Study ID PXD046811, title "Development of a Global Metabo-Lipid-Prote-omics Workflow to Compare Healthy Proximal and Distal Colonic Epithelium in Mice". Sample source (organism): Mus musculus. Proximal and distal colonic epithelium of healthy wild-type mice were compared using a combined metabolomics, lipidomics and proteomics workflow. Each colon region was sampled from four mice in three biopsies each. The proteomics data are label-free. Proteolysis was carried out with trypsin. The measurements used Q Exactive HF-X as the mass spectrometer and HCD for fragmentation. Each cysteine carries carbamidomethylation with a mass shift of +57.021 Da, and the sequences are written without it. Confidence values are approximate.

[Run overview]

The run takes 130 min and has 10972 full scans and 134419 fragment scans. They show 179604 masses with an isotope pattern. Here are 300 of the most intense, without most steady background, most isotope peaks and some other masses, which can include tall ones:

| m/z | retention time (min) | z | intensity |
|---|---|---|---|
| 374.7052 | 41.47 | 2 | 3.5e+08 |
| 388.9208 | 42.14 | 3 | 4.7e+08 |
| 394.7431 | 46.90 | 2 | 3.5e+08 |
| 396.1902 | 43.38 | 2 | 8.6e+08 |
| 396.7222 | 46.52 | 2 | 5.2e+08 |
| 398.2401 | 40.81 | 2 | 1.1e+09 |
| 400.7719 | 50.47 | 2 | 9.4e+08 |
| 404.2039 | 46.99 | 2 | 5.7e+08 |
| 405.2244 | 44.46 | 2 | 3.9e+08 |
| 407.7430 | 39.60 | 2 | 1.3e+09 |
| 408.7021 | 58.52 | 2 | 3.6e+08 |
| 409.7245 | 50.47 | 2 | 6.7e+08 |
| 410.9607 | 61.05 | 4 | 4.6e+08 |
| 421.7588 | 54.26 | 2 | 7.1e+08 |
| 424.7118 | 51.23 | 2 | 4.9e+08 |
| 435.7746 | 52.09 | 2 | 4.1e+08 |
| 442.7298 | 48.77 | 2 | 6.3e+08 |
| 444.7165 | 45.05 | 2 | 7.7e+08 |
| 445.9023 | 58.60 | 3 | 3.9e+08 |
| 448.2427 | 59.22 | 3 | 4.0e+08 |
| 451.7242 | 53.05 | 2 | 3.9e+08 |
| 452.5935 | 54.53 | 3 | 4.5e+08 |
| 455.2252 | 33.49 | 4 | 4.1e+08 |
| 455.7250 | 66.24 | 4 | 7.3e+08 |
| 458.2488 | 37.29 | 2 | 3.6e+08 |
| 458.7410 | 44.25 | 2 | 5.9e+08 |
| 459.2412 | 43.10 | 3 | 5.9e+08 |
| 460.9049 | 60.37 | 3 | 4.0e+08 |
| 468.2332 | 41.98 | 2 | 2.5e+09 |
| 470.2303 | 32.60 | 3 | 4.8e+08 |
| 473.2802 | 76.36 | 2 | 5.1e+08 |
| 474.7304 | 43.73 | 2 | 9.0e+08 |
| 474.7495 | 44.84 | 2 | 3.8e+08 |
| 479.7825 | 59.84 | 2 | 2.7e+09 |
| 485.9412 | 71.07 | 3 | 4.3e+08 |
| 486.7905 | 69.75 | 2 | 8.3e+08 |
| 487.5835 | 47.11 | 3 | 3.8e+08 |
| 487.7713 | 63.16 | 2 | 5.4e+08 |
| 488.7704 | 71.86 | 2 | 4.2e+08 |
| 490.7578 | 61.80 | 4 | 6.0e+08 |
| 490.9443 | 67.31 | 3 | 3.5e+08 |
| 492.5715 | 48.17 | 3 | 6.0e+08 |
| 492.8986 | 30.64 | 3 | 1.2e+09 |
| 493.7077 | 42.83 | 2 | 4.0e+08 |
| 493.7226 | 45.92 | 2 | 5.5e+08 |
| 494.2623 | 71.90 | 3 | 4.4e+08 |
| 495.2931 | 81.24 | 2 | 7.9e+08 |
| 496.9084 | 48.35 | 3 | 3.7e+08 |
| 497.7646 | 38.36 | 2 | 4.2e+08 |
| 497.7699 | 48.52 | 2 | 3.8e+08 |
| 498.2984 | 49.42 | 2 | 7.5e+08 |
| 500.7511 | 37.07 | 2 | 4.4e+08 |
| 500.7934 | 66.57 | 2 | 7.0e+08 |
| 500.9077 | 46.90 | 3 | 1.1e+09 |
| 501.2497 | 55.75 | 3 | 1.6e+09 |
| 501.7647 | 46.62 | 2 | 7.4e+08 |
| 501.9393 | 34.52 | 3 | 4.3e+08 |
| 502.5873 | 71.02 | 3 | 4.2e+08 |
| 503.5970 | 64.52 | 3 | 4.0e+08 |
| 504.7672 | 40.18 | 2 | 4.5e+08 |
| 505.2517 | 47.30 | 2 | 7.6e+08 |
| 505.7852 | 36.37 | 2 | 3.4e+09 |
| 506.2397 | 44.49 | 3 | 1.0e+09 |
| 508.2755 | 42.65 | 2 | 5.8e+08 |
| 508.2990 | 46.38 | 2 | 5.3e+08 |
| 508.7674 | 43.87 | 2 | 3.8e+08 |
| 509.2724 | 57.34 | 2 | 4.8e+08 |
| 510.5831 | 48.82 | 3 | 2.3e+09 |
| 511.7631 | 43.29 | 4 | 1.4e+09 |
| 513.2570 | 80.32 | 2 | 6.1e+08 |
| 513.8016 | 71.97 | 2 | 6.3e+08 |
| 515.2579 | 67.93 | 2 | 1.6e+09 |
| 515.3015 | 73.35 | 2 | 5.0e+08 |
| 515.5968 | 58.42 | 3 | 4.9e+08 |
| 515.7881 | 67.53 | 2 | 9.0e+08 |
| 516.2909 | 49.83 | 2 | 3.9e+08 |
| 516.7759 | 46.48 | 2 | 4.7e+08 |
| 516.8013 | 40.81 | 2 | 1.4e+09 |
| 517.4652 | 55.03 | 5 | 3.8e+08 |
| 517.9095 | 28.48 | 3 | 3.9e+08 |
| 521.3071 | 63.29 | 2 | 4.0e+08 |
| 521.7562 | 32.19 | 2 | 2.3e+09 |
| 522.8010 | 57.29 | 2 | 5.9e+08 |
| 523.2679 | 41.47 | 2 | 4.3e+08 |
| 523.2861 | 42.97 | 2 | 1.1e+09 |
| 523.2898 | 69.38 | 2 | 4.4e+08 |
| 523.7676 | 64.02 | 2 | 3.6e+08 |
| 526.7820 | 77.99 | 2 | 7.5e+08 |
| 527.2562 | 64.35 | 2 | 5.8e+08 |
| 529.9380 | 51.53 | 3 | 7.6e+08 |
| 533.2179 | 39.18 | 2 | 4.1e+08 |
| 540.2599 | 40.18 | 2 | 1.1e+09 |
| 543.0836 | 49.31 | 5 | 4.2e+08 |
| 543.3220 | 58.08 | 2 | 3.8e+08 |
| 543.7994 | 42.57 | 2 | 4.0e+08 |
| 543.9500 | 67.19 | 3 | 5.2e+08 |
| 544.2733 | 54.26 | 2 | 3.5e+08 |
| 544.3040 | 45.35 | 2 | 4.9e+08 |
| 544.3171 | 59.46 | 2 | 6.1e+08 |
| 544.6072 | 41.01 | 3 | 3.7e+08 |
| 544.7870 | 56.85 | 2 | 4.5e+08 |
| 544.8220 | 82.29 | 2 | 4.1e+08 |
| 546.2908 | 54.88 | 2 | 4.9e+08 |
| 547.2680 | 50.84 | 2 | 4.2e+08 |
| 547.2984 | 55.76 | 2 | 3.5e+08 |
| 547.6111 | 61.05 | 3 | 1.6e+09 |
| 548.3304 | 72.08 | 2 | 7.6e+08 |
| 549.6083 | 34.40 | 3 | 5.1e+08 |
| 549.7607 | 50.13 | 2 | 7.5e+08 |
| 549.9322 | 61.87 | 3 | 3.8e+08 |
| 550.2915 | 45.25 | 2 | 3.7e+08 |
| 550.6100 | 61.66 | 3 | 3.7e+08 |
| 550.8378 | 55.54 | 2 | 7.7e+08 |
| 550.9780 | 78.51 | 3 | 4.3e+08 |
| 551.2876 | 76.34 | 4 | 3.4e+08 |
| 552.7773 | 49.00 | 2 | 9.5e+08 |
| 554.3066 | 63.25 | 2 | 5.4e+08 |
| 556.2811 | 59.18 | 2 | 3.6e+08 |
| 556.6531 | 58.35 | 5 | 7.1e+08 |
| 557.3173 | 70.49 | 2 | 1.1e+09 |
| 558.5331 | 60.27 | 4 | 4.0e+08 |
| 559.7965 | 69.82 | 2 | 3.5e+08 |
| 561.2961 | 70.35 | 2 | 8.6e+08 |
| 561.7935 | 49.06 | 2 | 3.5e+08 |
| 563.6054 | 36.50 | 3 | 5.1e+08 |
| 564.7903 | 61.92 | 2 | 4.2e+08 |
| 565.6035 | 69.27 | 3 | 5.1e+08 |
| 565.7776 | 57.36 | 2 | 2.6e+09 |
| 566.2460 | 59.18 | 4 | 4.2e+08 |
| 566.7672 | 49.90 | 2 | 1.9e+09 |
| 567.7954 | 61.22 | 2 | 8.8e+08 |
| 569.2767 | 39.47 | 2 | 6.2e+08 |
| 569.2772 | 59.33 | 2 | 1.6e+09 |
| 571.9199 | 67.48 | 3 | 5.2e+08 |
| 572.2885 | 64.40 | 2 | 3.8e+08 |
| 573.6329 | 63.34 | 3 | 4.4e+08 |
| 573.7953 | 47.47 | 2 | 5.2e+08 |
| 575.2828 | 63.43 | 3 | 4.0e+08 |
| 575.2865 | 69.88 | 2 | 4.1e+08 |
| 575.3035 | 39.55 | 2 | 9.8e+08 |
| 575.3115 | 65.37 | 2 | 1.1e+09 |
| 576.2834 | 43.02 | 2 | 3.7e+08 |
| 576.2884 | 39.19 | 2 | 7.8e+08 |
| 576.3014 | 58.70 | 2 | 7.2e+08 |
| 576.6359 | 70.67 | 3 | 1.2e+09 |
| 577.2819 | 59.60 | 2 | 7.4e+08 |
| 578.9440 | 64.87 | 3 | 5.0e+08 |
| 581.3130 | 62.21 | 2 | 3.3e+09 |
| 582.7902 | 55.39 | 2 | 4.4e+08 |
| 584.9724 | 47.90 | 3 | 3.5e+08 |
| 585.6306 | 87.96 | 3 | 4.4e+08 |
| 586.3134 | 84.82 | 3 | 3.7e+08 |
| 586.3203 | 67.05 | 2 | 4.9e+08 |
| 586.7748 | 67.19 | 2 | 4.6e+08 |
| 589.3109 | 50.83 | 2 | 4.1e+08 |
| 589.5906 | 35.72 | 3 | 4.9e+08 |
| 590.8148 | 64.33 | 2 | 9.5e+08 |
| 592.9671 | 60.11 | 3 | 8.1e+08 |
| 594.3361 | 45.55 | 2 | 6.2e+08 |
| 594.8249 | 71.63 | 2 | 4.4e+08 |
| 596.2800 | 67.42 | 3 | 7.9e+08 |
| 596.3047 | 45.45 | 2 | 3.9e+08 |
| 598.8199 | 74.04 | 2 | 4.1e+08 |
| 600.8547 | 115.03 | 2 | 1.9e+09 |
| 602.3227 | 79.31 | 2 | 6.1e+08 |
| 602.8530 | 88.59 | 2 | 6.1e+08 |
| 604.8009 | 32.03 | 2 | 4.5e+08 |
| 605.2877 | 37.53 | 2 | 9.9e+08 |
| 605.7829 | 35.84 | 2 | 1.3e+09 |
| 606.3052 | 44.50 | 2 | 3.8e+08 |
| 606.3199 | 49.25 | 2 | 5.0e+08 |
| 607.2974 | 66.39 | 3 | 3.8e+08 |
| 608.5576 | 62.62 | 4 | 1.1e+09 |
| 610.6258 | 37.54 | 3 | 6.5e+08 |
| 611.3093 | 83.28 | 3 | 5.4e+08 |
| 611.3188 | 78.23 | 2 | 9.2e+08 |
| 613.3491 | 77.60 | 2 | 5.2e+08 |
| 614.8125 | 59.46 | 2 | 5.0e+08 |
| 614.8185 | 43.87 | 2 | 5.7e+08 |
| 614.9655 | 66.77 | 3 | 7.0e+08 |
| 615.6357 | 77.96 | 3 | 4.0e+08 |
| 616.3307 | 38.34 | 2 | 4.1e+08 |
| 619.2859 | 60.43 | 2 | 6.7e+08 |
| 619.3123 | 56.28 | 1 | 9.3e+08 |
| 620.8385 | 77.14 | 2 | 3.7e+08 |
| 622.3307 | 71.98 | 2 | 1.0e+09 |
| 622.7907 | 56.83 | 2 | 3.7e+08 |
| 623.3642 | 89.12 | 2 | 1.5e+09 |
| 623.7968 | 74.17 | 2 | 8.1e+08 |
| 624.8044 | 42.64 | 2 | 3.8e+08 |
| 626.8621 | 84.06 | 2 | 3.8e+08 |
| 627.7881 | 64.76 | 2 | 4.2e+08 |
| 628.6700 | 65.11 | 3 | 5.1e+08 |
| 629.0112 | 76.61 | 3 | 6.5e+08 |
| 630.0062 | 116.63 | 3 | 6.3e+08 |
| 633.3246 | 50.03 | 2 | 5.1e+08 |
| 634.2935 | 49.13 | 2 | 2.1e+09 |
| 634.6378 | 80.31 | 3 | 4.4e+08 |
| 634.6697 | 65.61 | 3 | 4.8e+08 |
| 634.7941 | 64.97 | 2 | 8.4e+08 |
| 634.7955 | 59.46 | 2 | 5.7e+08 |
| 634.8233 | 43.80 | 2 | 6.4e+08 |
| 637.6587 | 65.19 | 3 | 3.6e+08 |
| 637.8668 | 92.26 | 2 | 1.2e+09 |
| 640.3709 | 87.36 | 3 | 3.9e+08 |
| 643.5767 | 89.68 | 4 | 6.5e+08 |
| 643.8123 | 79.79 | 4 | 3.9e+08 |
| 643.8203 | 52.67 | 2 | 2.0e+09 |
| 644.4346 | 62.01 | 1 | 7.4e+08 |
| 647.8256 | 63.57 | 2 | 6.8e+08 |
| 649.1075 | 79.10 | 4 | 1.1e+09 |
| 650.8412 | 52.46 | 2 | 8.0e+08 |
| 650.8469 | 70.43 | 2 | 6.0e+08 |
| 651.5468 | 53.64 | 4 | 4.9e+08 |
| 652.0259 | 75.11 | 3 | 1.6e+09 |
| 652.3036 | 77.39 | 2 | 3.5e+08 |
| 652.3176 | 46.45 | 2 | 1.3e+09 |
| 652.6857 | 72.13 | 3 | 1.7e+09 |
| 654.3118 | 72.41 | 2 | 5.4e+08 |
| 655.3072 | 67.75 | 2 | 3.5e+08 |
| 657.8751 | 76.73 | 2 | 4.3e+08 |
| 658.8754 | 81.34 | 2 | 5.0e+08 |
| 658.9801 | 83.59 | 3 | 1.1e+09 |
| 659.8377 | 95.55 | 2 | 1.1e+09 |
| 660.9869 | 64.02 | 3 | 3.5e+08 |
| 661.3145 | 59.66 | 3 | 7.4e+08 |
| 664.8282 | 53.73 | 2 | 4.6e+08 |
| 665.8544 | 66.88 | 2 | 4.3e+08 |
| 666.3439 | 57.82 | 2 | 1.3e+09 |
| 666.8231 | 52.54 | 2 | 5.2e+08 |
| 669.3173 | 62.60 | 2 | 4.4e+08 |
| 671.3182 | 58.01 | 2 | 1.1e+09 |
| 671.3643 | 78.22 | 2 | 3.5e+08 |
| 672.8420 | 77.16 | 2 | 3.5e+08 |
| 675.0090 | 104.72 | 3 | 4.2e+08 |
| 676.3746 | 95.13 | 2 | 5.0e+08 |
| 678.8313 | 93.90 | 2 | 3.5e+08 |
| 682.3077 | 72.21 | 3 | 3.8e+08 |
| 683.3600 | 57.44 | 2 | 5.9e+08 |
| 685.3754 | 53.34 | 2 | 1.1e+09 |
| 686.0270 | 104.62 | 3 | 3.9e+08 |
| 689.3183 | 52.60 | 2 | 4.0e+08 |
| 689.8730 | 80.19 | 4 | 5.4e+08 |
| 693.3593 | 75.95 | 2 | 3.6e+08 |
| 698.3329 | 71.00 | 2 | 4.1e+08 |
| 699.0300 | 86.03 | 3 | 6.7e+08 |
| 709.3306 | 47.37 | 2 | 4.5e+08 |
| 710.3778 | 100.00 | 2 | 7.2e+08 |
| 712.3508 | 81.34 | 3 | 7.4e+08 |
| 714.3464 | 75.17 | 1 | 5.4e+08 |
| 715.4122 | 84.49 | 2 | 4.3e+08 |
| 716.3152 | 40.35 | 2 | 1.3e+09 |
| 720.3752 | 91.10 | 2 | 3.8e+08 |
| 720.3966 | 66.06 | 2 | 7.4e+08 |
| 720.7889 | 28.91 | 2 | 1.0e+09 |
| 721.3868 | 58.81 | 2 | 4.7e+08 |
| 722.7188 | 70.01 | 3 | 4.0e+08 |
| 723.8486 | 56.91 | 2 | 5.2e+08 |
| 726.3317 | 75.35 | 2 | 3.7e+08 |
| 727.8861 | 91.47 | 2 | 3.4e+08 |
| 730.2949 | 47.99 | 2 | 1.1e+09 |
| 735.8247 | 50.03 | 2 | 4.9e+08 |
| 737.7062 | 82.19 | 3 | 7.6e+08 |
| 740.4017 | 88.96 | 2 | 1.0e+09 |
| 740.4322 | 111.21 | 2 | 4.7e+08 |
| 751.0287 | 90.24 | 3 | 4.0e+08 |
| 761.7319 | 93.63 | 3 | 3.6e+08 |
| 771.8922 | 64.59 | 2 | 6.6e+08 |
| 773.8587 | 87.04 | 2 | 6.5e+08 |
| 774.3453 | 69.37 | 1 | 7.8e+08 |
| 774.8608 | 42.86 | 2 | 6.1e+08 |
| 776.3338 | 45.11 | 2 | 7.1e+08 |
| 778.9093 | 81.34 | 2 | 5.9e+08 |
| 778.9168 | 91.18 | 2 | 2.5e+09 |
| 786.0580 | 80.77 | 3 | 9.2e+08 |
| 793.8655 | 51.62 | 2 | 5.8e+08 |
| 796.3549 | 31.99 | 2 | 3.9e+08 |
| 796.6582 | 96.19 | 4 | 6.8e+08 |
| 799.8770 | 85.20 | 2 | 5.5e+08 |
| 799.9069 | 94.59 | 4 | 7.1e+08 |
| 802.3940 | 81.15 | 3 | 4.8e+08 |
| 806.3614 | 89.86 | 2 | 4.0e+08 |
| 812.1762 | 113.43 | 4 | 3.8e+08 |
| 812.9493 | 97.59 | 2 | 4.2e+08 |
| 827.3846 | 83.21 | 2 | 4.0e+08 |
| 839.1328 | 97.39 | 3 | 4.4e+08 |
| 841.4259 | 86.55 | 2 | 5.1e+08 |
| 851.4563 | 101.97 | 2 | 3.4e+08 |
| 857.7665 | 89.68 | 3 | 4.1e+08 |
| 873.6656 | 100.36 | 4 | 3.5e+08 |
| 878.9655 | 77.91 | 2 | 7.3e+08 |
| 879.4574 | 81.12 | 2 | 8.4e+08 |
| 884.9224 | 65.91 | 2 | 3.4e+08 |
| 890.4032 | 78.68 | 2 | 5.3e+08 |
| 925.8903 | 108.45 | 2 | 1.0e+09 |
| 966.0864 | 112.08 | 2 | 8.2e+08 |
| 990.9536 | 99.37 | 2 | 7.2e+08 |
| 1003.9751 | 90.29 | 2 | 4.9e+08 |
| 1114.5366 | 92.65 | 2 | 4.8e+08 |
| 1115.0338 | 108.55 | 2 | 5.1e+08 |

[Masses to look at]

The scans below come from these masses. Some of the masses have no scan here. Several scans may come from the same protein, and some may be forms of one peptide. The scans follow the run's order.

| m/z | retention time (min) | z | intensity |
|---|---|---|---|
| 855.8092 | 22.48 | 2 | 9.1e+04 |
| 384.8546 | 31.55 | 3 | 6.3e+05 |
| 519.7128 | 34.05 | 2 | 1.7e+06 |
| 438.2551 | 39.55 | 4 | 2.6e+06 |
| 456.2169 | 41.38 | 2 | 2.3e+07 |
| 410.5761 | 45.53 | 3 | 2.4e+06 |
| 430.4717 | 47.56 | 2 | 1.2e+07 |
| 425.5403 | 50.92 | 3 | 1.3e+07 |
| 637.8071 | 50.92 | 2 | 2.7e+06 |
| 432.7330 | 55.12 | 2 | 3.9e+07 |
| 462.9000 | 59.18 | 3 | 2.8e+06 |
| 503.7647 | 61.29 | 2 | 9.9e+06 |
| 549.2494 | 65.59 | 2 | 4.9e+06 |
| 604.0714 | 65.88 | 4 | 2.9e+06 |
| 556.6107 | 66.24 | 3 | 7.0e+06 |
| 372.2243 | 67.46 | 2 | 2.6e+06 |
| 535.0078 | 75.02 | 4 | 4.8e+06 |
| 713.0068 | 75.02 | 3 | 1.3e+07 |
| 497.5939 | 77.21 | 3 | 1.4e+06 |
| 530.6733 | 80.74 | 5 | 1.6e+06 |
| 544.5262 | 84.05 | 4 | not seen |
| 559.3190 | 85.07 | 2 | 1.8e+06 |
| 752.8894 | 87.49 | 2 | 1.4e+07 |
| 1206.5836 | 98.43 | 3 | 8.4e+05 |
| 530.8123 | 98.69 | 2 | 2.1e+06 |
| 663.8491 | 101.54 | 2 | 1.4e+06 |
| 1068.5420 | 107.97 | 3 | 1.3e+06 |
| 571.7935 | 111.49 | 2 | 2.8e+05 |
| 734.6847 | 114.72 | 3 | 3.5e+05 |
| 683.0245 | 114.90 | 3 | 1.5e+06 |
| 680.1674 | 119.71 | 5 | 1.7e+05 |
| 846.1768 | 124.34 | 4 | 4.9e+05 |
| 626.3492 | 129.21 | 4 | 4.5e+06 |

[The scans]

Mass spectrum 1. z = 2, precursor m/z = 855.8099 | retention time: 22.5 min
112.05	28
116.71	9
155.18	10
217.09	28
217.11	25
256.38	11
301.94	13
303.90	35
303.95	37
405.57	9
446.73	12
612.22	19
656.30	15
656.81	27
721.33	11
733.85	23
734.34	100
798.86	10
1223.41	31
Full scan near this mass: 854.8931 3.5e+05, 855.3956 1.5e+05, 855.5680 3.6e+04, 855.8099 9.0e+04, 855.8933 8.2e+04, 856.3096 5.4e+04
Fragment ions: 612.22 = y9++, 1223.41 = y9
Assignment: ESEAAPSSCCCHCR
Certainty: low
Close rivals: n/a
Protein: Selenoprotein P (Selenop, P70274), if the peptide is right

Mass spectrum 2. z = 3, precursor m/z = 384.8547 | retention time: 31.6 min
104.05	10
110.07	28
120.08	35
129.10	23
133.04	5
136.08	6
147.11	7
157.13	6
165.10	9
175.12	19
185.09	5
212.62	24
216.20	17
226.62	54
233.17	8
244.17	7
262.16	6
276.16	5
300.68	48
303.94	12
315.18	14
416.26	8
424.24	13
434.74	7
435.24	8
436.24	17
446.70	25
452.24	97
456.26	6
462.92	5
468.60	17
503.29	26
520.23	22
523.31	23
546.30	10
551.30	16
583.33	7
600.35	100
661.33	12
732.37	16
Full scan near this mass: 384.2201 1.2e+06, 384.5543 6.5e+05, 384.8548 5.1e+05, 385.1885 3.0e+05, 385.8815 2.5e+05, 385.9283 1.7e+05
Fragment ions: 120.08 = immonium F, 133.04 = immonium C(cam), 175.12 = y1, 233.17 = a2, 446.70 = y7++, 520.23 = y8++, 546.30 = y4, 661.33 = y5, 732.37 = y6
Assignment: LFCADKNER
Certainty: very high
Close rivals: n/a
Protein: Protein argonaute-1 (Ago1, Q8CJG1)
Further peaks fit a co-eluting peptide: RSAHVPSLQR (3+), giving 315.18 = b3, 416.26 = y3, 452.24 = b4, 503.29 = y4, 551.30 = b5, 600.35 = y5

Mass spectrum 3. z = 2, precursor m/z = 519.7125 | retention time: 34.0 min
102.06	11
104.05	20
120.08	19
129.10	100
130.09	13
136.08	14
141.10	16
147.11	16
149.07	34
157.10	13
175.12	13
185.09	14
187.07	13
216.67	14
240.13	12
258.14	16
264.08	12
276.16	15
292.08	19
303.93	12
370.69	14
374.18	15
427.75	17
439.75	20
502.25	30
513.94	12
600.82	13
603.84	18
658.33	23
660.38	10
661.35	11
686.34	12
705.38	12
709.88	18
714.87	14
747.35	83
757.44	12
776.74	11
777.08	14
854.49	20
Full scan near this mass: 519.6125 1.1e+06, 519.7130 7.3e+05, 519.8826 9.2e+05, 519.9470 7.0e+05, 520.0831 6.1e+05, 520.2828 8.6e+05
Fragment ions: 102.06 = immonium E, 104.05 = immonium M, 175.12 = y1, 264.08 = a2, 292.08 = b2, 374.18 = y7++, 747.35 = y7
Assignment: MCPGMSEAR
Certainty: high
Close rivals: n/a
Protein: Mas-related G-protein coupled receptor member F (Mrgprf, Q8VCJ6)

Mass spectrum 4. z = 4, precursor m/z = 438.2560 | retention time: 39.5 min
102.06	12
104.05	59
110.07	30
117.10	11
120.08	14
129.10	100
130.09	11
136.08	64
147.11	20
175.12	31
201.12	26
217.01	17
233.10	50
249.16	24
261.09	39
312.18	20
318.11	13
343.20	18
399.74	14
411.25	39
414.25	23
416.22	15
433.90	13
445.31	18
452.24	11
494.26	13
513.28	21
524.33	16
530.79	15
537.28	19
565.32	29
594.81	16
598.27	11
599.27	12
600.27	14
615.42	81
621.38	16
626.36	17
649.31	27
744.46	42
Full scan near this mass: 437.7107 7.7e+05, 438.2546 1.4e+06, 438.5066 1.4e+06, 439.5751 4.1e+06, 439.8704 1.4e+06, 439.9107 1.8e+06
Fragment ions: 110.07 = immonium H, 175.12 = y1, 312.18 = y2, 411.25 = y3, 452.24 = y8-NH3++, 524.33 = y4, 565.32 = b10++, 621.38 = y5
Assignment: VQHRLPVQNGPIVHR
Certainty: high
Close rivals: n/a
Protein: Synaptojanin-2-binding protein (Synj2bp, Q9D6K5)

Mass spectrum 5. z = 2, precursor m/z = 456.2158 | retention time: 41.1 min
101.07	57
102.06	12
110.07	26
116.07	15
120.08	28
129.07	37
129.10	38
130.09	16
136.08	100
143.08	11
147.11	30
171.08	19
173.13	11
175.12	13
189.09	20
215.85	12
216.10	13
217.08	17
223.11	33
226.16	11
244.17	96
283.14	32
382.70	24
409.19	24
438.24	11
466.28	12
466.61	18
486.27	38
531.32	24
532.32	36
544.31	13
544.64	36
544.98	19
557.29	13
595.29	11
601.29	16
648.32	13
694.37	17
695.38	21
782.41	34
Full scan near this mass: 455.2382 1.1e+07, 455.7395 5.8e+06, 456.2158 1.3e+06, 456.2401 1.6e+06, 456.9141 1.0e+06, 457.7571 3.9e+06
Fragment ions: 120.08 = immonium F, 129.10 = y1-H2O, 130.09 = y1-NH3, 136.08 = immonium Y, 147.11 = y1, 283.14 = a2, 486.27 = y5, 601.29 = y6
Assignment: YFDPANGK
Certainty: high
Close rivals: n/a
Protein: Elongation factor 2 (Eef2, P58252)

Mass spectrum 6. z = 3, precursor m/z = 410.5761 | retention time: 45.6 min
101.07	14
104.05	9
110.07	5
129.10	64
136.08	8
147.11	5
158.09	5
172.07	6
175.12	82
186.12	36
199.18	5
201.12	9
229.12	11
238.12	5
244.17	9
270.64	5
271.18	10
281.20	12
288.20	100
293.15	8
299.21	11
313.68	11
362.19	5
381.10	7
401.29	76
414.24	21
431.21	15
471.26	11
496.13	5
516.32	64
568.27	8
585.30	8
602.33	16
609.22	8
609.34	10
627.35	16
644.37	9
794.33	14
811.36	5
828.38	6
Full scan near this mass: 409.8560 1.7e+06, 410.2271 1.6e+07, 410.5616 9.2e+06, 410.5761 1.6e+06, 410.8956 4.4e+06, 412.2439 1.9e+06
Fragment ions: 101.07 = immonium Q, 110.07 = immonium H, 158.09 = y1-NH3, 175.12 = y1, 609.34 = b6
Assignment: LPVQNGPIVHR
Certainty: low
Close rivals: n/a
Protein: Synaptojanin-2-binding protein (Synj2bp, Q9D6K5), if the peptide is right
Further peaks fit a co-eluting peptide: GKLDGNQDLIR (3+), giving 186.12 = b2, 288.20 = y2, 299.21 = b3, 401.29 = y3, 414.24 = b4, 471.26 = b5, 516.32 = y4, 585.30 = b6, 644.37 = y5, 828.38 = b8

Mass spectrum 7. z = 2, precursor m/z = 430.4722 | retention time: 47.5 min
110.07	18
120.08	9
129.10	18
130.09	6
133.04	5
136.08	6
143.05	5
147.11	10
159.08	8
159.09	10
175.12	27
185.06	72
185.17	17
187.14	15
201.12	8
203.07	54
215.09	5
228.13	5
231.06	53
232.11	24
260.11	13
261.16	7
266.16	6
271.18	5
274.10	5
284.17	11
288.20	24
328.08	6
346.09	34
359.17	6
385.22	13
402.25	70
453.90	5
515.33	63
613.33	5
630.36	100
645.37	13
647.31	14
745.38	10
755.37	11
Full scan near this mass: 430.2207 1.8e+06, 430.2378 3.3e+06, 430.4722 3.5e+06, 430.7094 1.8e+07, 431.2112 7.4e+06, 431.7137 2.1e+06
Fragment ions: none
Assignment: no confident match
A peptide near this m/z would explain some peaks: DDDLNLR (2+), giving 175.12 = y1, 231.06 = b2, 288.20 = y2, 346.09 = b3, 402.25 = y3, 515.33 = y4, 630.36 = y5, 745.38 = y6

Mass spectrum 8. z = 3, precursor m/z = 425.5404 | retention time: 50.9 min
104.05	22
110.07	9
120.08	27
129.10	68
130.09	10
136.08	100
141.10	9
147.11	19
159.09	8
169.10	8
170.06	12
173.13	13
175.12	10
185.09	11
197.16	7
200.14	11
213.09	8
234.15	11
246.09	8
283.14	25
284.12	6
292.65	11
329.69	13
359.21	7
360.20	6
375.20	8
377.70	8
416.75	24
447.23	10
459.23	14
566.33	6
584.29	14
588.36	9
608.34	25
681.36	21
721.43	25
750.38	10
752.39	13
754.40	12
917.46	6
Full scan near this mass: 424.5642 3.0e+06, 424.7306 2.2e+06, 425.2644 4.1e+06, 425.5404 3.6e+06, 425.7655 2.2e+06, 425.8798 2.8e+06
Fragment ions: 120.08 = immonium F, 129.10 = y1-H2O, 130.09 = y1-NH3, 136.08 = immonium Y, 147.11 = y1, 234.15 = y2, 283.14 = a2, 566.33 = y5, 681.36 = y6, 752.39 = y7
Assignment: YFDPAN[+0.9840]GKFSK
Certainty: very high
Close rivals: n/a
Protein: Elongation factor 2 (Eef2, P58252)

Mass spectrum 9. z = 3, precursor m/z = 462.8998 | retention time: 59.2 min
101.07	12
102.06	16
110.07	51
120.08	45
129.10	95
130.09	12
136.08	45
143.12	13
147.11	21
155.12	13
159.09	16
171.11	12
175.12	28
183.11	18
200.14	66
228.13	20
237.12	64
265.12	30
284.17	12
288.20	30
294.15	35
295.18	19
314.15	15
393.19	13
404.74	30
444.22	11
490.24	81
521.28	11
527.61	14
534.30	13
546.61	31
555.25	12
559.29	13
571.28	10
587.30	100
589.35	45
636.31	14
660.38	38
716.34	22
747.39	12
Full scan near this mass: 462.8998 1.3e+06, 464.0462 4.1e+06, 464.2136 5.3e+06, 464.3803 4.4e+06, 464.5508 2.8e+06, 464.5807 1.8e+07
Fragment ions: 102.06 = immonium E, 159.09 = immonium W, 175.12 = y1, 200.14 = a2, 228.13 = b2, 294.15 = y5++, 444.22 = int. EWK, 490.24 = y4, 571.28 = y9-H2O++, 587.30 = y5, 716.34 = y6
Assignment: NLEWKEPPSMR
Certainty: very high
Close rivals: n/a
Protein: IgG receptor FcRn large subunit p51 (Fcgrt, Q61559)

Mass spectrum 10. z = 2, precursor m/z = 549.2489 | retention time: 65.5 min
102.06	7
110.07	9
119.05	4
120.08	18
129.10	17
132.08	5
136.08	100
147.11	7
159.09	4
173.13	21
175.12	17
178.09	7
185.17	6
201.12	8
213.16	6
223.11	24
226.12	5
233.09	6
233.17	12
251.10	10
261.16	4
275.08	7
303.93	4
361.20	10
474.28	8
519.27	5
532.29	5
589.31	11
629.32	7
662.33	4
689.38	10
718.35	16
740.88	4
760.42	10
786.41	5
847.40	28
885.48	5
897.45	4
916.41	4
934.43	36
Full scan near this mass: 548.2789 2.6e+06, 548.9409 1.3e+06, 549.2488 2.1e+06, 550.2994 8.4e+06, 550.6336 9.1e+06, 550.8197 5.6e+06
Fragment ions: 102.06 = immonium E, 136.08 = immonium Y, 159.09 = immonium W, 175.12 = y1, 223.11 = a2, 233.09 = b2-H2O, 251.10 = b2, 361.20 = y2, 474.28 = y3, 589.31 = y4, 718.35 = y5, 847.40 = y6, 916.41 = y7-H2O, 934.43 = y7
Assignment: YSEEDIWR
Certainty: very high
Close rivals: n/a
Protein: ATP-binding cassette sub-family C member 3 (Abcc3, B2RX12)

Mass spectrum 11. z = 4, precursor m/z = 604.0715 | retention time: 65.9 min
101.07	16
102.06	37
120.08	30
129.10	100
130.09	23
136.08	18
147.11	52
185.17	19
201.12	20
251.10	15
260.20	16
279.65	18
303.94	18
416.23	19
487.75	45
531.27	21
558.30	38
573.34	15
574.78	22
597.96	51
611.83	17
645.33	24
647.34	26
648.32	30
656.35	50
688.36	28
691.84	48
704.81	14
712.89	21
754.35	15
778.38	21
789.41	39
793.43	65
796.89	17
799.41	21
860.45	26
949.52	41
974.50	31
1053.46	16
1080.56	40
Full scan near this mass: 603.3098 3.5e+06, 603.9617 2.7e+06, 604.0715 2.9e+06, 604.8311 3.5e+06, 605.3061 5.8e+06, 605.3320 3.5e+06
Fragment ions: 101.07 = a2, 102.06 = immonium E, 129.10 = y1-H2O, 130.09 = y1-NH3, 147.11 = y1, 260.20 = y2, 573.34 = y5, 611.83 = b13-H2O++, 647.34 = b14-H2O++, 656.35 = b14++, 688.36 = y6, 712.89 = b15++, 789.41 = y7, 860.45 = y8
Assignment: GADKTVKGPDGLTALEATDNQAIK
Certainty: high
Close rivals: n/a
Protein: Myotrophin (Mtpn, P62774)
Further peaks fit a co-eluting peptide: KMGVPYCIIK (2+), giving 416.23 = b4, 793.43 = y6, 949.52 = y8, 1080.56 = y9

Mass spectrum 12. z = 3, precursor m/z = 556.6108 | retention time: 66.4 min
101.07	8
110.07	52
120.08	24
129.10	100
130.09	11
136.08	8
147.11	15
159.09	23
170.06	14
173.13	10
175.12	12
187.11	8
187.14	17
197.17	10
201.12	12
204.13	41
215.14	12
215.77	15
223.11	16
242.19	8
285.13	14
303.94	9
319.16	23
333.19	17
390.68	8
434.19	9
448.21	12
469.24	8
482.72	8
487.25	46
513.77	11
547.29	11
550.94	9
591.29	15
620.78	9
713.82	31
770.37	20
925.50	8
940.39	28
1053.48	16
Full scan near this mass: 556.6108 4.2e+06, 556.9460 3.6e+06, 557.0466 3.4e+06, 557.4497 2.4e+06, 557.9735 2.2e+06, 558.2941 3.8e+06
Fragment ions: 120.08 = immonium F, 129.10 = y1-H2O, 130.09 = y1-NH3, 136.08 = immonium Y, 147.11 = y1, 159.09 = immonium W, 187.11 = y2-NH3, 204.13 = y2, 242.19 = b2, 319.16 = y3, 487.25 = y5, 550.94 = precursor-NH3+++, 591.29 = b9++, 620.78 = y11++, 713.82 = y12++, 770.37 = y13++
Assignment: KLWGDRYFDPAN[+0.9840]GK
Certainty: very high
Close rivals: n/a
Protein: Elongation factor 2 (Eef2, P58252)

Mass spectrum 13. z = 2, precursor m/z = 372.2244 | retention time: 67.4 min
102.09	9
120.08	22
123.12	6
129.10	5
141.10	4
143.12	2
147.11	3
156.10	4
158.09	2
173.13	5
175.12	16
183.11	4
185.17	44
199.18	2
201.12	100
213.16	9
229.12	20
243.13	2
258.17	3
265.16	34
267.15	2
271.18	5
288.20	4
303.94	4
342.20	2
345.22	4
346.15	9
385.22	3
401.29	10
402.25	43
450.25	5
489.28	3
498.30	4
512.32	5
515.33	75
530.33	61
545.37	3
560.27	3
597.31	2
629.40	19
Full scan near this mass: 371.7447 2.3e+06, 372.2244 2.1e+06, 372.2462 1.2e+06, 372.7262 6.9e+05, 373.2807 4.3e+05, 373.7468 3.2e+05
Fragment ions: 158.09 = y1-NH3, 175.12 = y1, 201.12 = a2, 229.12 = b2, 258.17 = y5++, 271.18 = y2-NH3, 288.20 = y2, 342.20 = b3, 345.22 = y3, 385.22 = y4-NH3, 402.25 = y4, 498.30 = y5-NH3, 515.33 = y5
Assignment: DILGGIR
Certainty: low
Close rivals: DILGGLR, low
Leucine and isoleucine cannot be told apart here.
Protein: GMP reductase 2 (Gmpr2, Q99L27) (or a close relative), if the peptide is right

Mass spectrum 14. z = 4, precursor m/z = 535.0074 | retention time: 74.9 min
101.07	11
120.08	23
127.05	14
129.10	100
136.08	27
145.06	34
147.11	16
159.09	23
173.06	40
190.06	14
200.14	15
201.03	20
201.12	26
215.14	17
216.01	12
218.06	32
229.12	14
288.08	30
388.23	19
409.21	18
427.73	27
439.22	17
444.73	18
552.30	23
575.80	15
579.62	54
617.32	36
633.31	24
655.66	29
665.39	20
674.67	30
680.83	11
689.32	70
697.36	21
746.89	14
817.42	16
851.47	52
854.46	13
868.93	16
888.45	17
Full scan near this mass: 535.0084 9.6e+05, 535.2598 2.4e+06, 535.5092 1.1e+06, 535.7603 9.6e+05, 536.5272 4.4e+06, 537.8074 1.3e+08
Fragment ions: 136.08 = immonium Y, 145.06 = a2, 173.06 = b2, 200.14 = int. AK, 201.12 = int. DL-CO, 229.12 = int. DL, 288.08 = b3, 388.23 = y3, 409.21 = y7++, 444.73 = y8++, 575.80 = y10++, 579.62 = y15+++, 617.32 = y16+++, 633.31 = y11++, 655.66 = y17+++, 674.67 = y18+++, 689.32 = y6, 697.36 = y12++, 746.89 = y13++, 817.42 = y7, 868.93 = y15++, 888.45 = y8
Assignment: N[+0.9840]GDLDEVKDYVAKGEDVNR
Certainty: high
Close rivals: n/a
Protein: Myotrophin (Mtpn, P62774)

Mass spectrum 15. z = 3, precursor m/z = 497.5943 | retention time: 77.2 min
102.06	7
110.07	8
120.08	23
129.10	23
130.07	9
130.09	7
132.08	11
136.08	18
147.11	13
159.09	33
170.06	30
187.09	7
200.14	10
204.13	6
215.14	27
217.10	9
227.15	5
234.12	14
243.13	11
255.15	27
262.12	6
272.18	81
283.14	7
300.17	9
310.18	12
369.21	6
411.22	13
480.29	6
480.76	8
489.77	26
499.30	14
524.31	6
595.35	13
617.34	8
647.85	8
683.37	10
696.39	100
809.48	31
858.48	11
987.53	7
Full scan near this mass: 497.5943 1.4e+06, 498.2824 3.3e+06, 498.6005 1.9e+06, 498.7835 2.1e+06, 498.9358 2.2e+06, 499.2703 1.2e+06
Fragment ions: 102.06 = immonium E, 110.07 = immonium H, 120.08 = immonium F, 129.10 = y1-H2O, 130.09 = y1-NH3, 136.08 = immonium Y, 147.11 = y1, 204.13 = y2, 215.14 = a2, 243.13 = b2, 480.29 = y4, 617.34 = y5, 858.48 = y8, 987.53 = y9
Assignment: LENFEAAVHLYGK
Certainty: very high
Close rivals: n/a
Protein: Small glutamine-rich tetratricopeptide repeat-containing protein alpha (Sgta, Q8BJU0)
Further peaks fit a co-eluting peptide: WITALTYK (2+), giving 300.17 = b2, 310.18 = y2, 411.22 = y3, 524.31 = y4, 595.35 = y5, 696.39 = y6, 809.48 = y7

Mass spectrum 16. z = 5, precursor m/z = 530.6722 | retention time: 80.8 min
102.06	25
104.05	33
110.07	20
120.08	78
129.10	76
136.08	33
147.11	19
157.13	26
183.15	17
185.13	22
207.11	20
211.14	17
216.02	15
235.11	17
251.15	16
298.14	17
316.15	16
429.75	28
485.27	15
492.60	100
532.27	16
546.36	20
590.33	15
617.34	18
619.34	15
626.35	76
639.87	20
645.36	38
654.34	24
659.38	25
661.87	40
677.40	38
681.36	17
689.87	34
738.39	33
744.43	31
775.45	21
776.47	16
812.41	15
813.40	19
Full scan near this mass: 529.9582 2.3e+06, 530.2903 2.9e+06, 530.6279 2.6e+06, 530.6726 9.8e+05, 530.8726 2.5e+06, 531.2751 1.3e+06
Fragment ions: 102.06 = immonium E, 104.05 = immonium M, 110.07 = immonium H, 120.08 = immonium F, 129.10 = y1-H2O, 136.08 = immonium Y, 147.11 = y1, 429.75 = y8++, 485.27 = y9-H2O++, 617.34 = y5
Assignment: LKTEGNEQMKLENFEAAVHLYGK
Certainty: low
Close rivals: n/a
Protein: Small glutamine-rich tetratricopeptide repeat-containing protein alpha (Sgta, Q8BJU0), if the peptide is right
Further peaks fit a co-eluting peptide: DSIVLELDR (2+), giving 316.15 = b3, 532.27 = y4, 645.36 = y5, 744.43 = y6

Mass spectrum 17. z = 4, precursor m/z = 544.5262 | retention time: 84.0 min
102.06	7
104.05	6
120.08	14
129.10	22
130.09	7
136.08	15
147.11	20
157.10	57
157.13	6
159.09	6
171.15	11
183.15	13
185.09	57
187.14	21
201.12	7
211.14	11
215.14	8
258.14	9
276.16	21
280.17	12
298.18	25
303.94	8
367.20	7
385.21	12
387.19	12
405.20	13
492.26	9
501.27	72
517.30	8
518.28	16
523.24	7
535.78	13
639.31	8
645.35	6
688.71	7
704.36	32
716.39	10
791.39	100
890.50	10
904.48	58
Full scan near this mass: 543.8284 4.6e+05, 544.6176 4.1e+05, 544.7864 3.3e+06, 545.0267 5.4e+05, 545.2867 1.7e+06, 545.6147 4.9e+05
Fragment ions: 102.06 = immonium E, 104.05 = immonium M, 129.10 = y1-H2O, 130.09 = y1-NH3, 136.08 = immonium Y, 147.11 = y1, 201.12 = y2-NH3, 385.21 = y8-H2O++, 517.30 = y5, 523.24 = b8++, 645.35 = y6, 716.39 = y7
Assignment: KHELMQYDLETAAQDLAAK
Certainty: high
Close rivals: n/a
Protein: Sorting nexin-4 (Snx4, Q91YJ2)

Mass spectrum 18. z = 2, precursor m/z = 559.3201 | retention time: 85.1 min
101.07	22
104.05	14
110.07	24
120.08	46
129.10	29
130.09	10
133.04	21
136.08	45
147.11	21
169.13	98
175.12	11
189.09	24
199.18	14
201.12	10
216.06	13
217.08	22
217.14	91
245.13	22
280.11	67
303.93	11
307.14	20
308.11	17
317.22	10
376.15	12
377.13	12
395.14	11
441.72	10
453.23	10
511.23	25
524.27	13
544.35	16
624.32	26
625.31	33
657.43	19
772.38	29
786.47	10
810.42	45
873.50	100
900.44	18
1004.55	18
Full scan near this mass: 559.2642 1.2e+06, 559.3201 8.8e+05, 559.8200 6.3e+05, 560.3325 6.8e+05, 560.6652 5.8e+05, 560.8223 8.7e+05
Fragment ions: 104.05 = immonium M, 129.10 = y1-H2O, 130.09 = y1-NH3, 147.11 = y1, 217.14 = a2, 245.13 = b2, 317.22 = y3, 544.35 = y5, 657.43 = y6, 786.47 = y7, 873.50 = y8, 1004.55 = y9
Assignment: LMSEILNGIK
Certainty: very high
Close rivals: n/a
Protein: ATP-binding cassette sub-family C member 3 (Abcc3, B2RX12)
Further peaks fit a co-eluting peptide: CFSVLGFCK (2+), giving 307.14 = y2, 308.11 = b2, 395.14 = b3, 511.23 = y4, 624.32 = y5, 810.42 = y7

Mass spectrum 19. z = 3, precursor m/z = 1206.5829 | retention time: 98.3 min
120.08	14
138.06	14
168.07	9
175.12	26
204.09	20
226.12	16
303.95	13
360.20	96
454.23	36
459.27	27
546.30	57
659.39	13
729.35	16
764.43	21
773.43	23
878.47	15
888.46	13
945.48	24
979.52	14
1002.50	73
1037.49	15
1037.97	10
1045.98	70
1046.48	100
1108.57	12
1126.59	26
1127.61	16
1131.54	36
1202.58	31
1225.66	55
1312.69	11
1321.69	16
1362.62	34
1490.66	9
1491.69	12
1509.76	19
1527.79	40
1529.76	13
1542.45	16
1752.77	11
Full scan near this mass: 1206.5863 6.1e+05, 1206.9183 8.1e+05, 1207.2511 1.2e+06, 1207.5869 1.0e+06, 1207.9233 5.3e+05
Fragment ions: 120.08 = immonium F, 175.12 = y1, 226.12 = int. QP, 360.20 = y3, 454.23 = int. PAGLD, 459.27 = y4, 546.30 = y5, 659.39 = y6, 764.43 = b7, 773.43 = y7, 878.47 = b8, 888.46 = y8, 945.48 = y9, 979.52 = b9, 1002.50 = y10, 1045.98 = y20++, 1046.48 = y20++ iso1, 1126.59 = b10, 1131.54 = y11, 1202.58 = y12, 1225.66 = b11, 1312.69 = b12, 1362.62 = y13, 1490.66 = y14, 1509.76 = b14-H2O, 1527.79 = b14, 1752.77 = y16
Assignment: ALELSHLNTFVSSQPAGLDFQCAEGGDNLSVGQR
Certainty: very high
Close rivals: n/a
Protein: ATP-binding cassette sub-family C member 3 (Abcc3, B2RX12)

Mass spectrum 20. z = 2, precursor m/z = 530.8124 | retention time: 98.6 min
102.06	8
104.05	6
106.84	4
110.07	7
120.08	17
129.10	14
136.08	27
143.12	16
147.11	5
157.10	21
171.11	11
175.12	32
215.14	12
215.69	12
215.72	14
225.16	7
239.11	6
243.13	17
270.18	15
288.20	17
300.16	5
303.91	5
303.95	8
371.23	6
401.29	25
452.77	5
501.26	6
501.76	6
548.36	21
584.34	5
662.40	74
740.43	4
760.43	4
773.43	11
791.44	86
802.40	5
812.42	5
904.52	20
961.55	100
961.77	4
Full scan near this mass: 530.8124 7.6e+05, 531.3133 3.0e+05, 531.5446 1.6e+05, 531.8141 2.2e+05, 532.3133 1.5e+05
Fragment ions: 102.06 = immonium E, 120.08 = immonium F, 129.10 = a2, 143.12 = int. GL-CO, 157.10 = b2, 171.11 = int. GL, 175.12 = y1, 215.14 = int. LE-CO, 243.13 = int. LE, 270.18 = b3, 288.20 = y2, 300.16 = int. GLE, 401.29 = y3, 452.77 = y7++, 548.36 = y4, 662.40 = y5, 773.43 = b7, 791.44 = y6, 904.52 = y7, 961.55 = y8
Assignment: VGLENFLLR
Certainty: very high
Close rivals: n/a
Protein: Sorting nexin-4 (Snx4, Q91YJ2)

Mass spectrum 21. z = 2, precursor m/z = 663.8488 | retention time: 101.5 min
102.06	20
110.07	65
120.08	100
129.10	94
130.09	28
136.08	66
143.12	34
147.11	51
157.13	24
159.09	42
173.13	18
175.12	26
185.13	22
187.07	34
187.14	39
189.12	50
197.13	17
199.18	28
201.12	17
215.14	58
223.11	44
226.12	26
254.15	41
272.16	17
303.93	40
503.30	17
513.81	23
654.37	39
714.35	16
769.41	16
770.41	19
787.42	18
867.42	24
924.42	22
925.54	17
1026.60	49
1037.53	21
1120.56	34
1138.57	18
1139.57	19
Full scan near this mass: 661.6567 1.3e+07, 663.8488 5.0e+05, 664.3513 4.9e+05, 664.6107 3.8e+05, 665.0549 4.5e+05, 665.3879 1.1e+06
Fragment ions: 120.08 = immonium F, 189.12 = y2, 226.12 = b2-NH3, 272.16 = y3-H2O, 503.30 = b4, 867.42 = b7, 1037.53 = b9, 1120.56 = b10-H2O, 1138.57 = b10, 1139.57 = b10 iso1
Assignment: NKFLCGFGLTIG
Certainty: high
Close rivals: n/a
Protein: Mitochondrial import receptor subunit TOM40 homolog (Tomm40, Q9QYA2)

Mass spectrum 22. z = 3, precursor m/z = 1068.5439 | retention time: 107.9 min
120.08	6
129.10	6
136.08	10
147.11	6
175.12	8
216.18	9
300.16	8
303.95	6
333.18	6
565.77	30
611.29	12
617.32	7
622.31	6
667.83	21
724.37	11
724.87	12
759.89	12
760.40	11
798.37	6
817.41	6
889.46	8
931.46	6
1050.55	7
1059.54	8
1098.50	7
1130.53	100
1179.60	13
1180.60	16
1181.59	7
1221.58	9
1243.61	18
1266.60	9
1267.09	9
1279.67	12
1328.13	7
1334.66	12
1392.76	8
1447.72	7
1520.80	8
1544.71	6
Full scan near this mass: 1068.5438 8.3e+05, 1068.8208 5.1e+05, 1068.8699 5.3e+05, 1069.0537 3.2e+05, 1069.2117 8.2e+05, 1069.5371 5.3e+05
Fragment ions: 129.10 = y1-H2O, 136.08 = immonium Y, 147.11 = y1, 300.16 = int. LAD, 333.18 = y3, 565.77 = y11++, 611.29 = b10++, 622.31 = y12++, 667.83 = b11++, 724.37 = b12++, 724.87 = b12++ iso1, 759.89 = b13++, 760.40 = b6, 817.41 = b14++, 889.46 = b7, 931.46 = b16++, 1130.53 = y11, 1221.58 = b10, 1243.61 = y12, 1334.66 = b11, 1447.72 = b12
Assignment: RYQQALETCALLADLDVLPGGDQTEIGEK
Certainty: high
Close rivals: n/a
Protein: ATP-binding cassette sub-family C member 3 (Abcc3, B2RX12)

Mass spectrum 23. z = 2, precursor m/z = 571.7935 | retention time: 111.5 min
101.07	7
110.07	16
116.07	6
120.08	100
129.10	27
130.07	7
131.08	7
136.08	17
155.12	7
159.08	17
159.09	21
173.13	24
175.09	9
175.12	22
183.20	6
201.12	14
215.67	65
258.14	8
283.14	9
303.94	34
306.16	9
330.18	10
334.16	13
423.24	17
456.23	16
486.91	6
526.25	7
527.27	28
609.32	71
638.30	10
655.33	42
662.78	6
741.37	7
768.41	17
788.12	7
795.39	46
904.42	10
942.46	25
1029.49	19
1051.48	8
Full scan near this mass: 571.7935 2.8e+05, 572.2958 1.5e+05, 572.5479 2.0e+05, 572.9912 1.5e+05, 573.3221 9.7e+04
Fragment ions: 120.08 = immonium F, 159.09 = immonium W, 173.13 = a2, 175.12 = y1, 201.12 = b2, 306.16 = int. FW-CO, 330.18 = b3-H2O, 334.16 = int. FW, 423.24 = y3, 609.32 = y4, 795.39 = y5, 942.46 = y6, 1029.49 = y7
Assignment: LSFWWFTR
Certainty: very high
Close rivals: n/a
Protein: ATP-binding cassette sub-family C member 3 (Abcc3, B2RX12)

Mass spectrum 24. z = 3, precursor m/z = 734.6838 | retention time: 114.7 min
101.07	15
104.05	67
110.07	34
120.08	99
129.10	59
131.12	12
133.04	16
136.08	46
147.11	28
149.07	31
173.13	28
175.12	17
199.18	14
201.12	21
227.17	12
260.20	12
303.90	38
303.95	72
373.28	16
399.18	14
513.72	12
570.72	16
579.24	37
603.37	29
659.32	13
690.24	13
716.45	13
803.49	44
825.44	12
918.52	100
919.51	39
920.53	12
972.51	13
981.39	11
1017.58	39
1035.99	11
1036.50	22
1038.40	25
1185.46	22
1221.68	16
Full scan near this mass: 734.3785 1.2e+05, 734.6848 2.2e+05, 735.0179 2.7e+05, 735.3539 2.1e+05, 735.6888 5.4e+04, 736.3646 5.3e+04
Fragment ions: 101.07 = immonium Q, 104.05 = immonium M, 110.07 = immonium H, 120.08 = immonium F, 129.10 = y1-H2O, 133.04 = immonium C(cam), 136.08 = immonium Y, 147.11 = y1, 173.13 = int. SI-CO, 199.18 = int. LL-CO, 201.12 = int. SI, 227.17 = int. LL, 260.20 = y2, 373.28 = y3, 603.37 = y5, 690.24 = b5, 716.45 = y6, 803.49 = y7, 825.44 = y14++, 918.52 = y8, 1017.58 = y9, 1035.99 = y17++, 1038.40 = b8, 1185.46 = b9, 1221.68 = y11
Assignment: MCNFHYQGFVDSITELLK
Certainty: very high
Close rivals: n/a
Protein: Exocyst complex component 6B (Exoc6b, A6H5Z3)

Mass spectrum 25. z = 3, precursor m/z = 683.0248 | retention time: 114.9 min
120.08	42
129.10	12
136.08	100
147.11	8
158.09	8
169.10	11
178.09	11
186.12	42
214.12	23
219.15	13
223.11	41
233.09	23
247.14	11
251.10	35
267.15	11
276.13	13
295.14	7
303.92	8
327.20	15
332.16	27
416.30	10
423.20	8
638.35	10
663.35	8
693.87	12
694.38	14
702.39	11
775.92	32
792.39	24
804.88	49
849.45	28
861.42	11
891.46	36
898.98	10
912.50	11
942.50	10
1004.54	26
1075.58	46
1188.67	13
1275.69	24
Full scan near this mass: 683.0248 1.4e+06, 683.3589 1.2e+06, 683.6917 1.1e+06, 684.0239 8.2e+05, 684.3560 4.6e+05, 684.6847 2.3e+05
Fragment ions: 120.08 = immonium F, 129.10 = y1-H2O, 136.08 = immonium Y, 147.11 = y1, 219.15 = int. VF-CO, 223.11 = a2, 233.09 = b2-H2O, 247.14 = int. VF, 251.10 = b2, 267.15 = int. FF-CO, 276.13 = int. FQ, 295.14 = int. FF, 332.16 = b3-H2O, 423.20 = int. FFQ, 638.35 = y11++, 663.35 = y5, 693.87 = y12-NH3++, 694.38 = y12-NH3++ iso1, 702.39 = y12++, 775.92 = y13++, 792.39 = y6, 849.45 = y14++, 891.46 = y7, 898.98 = y15++, 942.50 = y16++, 1004.54 = y8, 1075.58 = y9, 1188.67 = y10, 1275.69 = y11
Assignment: YSVFFQSLAIVEQEMKK
Certainty: very high
Close rivals: n/a
Protein: 26S proteasome non-ATPase regulatory subunit 6 (Psmd6, Q99JI4)

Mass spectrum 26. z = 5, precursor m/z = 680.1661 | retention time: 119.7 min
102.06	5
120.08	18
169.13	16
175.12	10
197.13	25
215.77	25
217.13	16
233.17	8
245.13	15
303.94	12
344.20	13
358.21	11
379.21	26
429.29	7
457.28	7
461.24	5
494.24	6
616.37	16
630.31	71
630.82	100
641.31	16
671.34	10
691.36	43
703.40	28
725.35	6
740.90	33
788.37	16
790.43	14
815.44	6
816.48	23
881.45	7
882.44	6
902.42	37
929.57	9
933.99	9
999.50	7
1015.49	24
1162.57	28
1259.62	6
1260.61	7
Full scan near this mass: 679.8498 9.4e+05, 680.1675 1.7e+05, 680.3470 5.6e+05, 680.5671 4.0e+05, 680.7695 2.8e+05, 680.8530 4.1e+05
Fragment ions: 102.06 = immonium E, 120.08 = immonium F, 461.24 = b12+++, 616.37 = y6, 691.36 = b12++, 703.40 = y7, 740.90 = b13++, 790.43 = b14++, 816.48 = y8, 929.57 = y9, 933.99 = b17++, 999.50 = b18++
Assignment: KRFPQHTIMAGNVVTGEMVEELILSGADIIK
Certainty: high
Close rivals: n/a
Protein: GMP reductase 2 (Gmpr2, Q99L27)

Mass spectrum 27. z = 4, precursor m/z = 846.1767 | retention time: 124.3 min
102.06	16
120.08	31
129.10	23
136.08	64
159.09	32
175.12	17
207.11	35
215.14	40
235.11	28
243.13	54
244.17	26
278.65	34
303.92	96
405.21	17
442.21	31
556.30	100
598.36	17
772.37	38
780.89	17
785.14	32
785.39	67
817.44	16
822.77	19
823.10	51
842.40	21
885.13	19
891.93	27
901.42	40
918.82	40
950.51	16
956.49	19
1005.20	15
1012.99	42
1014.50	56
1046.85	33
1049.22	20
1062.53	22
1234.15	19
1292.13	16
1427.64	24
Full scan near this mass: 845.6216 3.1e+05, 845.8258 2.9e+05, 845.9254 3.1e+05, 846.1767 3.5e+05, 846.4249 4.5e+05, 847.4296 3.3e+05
Fragment ions: 102.06 = immonium E, 120.08 = immonium F, 136.08 = immonium Y, 175.12 = y1, 215.14 = a2, 243.13 = b2, 278.65 = y4++, 556.30 = y4, 772.37 = y6, 785.14 = y26++++, 785.39 = y26++++ iso1, 901.42 = y7, 1012.99 = b17++, 1014.50 = y8
Assignment: IEPPDTGLYYDEYLKQVIEVLETDPHFR with an M+2 precursor
Certainty: high
Close rivals: n/a
Protein: Nucleobindin-2 (Nucb2, P81117)

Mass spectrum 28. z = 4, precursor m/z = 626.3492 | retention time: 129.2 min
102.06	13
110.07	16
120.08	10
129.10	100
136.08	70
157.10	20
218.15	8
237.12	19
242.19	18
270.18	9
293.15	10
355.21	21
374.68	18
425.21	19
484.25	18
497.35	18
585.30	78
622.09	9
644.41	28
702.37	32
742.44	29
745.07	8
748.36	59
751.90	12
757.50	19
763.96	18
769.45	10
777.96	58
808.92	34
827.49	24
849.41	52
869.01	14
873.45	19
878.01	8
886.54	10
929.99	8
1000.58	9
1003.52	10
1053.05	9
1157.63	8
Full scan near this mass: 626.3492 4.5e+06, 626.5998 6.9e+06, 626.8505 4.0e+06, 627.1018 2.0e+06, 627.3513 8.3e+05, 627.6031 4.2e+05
Fragment ions: 102.06 = immonium E, 110.07 = immonium H, 120.08 = immonium F, 129.10 = a2, 136.08 = immonium Y, 157.10 = b2, 218.15 = y2, 242.19 = a3, 270.18 = b3, 293.15 = y5++, 355.21 = y3, 374.68 = y6++, 425.21 = y7++, 484.25 = y4, 497.35 = b5, 585.30 = y5, 622.09 = precursor-NH3++++, 644.41 = b6, 702.37 = y12++, 742.44 = b13++, 745.07 = y19+++, 748.36 = y6, 751.90 = y13++, 757.50 = b7, 769.45 = b14-NH3++, 777.96 = b14++, 808.92 = y14++, 827.49 = b15++, 849.41 = y7, 869.01 = b16-H2O++, 873.45 = y15++, 878.01 = b16++, 886.54 = b8, 929.99 = y16++, 1000.58 = b9, 1003.52 = y17++, 1053.05 = y18++
Assignment: GVLKVFLENVIRDAVTYTEHAK
Certainty: very high
Close rivals: n/a
Protein: Histone H4 (H4c1, P62806)

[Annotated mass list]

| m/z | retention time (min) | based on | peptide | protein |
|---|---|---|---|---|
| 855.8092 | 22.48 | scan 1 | ESEAAPSSCCCHCR (uncertain) | Selenop, if the peptide is right |
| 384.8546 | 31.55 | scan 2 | LFCADKNER | Ago1 |
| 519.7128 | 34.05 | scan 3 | MCPGMSEAR | Mrgprf |
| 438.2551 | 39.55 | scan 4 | VQHRLPVQNGPIVHR | Synj2bp |
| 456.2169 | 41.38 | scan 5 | YFDPANGK | Eef2 |
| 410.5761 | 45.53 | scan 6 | LPVQNGPIVHR (uncertain) | Synj2bp, if the peptide is right |
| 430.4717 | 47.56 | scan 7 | unknown | - |
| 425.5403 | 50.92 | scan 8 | YFDPAN[+0.9840]GKFSK | Eef2 |
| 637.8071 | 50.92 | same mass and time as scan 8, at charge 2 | YFDPAN[+0.9840]GKFSK | Eef2 |
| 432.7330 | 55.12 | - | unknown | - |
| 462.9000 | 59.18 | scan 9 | NLEWKEPPSMR | Fcgrt |
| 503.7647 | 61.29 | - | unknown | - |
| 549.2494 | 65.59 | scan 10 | YSEEDIWR | Abcc3 |
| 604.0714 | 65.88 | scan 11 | GADKTVKGPDGLTALEATDNQAIK | Mtpn |
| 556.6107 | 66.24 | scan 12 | KLWGDRYFDPAN[+0.9840]GK | Eef2 |
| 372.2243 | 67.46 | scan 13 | DILGGIR (only a guess) | Gmpr2 (or a close relative), if the peptide is right |
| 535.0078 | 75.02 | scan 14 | N[+0.9840]GDLDEVKDYVAKGEDVNR | Mtpn |
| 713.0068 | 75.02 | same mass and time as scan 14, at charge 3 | N[+0.9840]GDLDEVKDYVAKGEDVNR | Mtpn |
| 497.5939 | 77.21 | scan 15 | LENFEAAVHLYGK | Sgta |
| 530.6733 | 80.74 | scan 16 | LKTEGNEQMKLENFEAAVHLYGK (uncertain) | Sgta, if the peptide is right |
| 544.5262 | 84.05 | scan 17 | KHELMQYDLETAAQDLAAK | Snx4 |
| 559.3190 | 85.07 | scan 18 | LMSEILNGIK | Abcc3 |
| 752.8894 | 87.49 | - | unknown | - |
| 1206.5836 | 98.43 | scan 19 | ALELSHLNTFVSSQPAGLDFQCAEGGDNLSVGQR | Abcc3 |
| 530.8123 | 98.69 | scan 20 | VGLENFLLR | Snx4 |
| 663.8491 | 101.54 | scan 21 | NKFLCGFGLTIG | Tomm40 |
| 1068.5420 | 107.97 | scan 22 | RYQQALETCALLADLDVLPGGDQTEIGEK | Abcc3 |
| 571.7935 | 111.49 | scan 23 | LSFWWFTR | Abcc3 |
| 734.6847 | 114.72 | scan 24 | MCNFHYQGFVDSITELLK | Exoc6b |
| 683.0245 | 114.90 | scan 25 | YSVFFQSLAIVEQEMKK | Psmd6 |
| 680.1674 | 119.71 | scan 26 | KRFPQHTIMAGNVVTGEMVEELILSGADIIK | Gmpr2 |
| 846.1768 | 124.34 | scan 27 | IEPPDTGLYYDEYLKQVIEVLETDPHFR with an M+2 precursor | Nucb2 |
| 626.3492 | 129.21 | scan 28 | GVLKVFLENVIRDAVTYTEHAK | H4c1 |

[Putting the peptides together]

- Scans 5, 8 and 12: 3 peptides of Elongation factor 2 (Eef2, P58252). These scans cover residues 259-275 of its 858 residues.
- Scans 10, 18, 19, 22 and 23: 5 peptides of ATP-binding cassette sub-family C member 3 (Abcc3, B2RX12). These scans cover residues 218-225, 489-498, 718-746 and 1386-1427 of its 1523 residues.
- Scans 11 and 14: 2 peptides of Myotrophin (Mtpn, P62774). These scans cover residues 12-30 and 91-114 of its 118 residues.
- Scans 17 and 20: 2 peptides of Sorting nexin-4 (Snx4, Q91YJ2). These scans cover residues 156-164 and 320-338 of its 450 residues.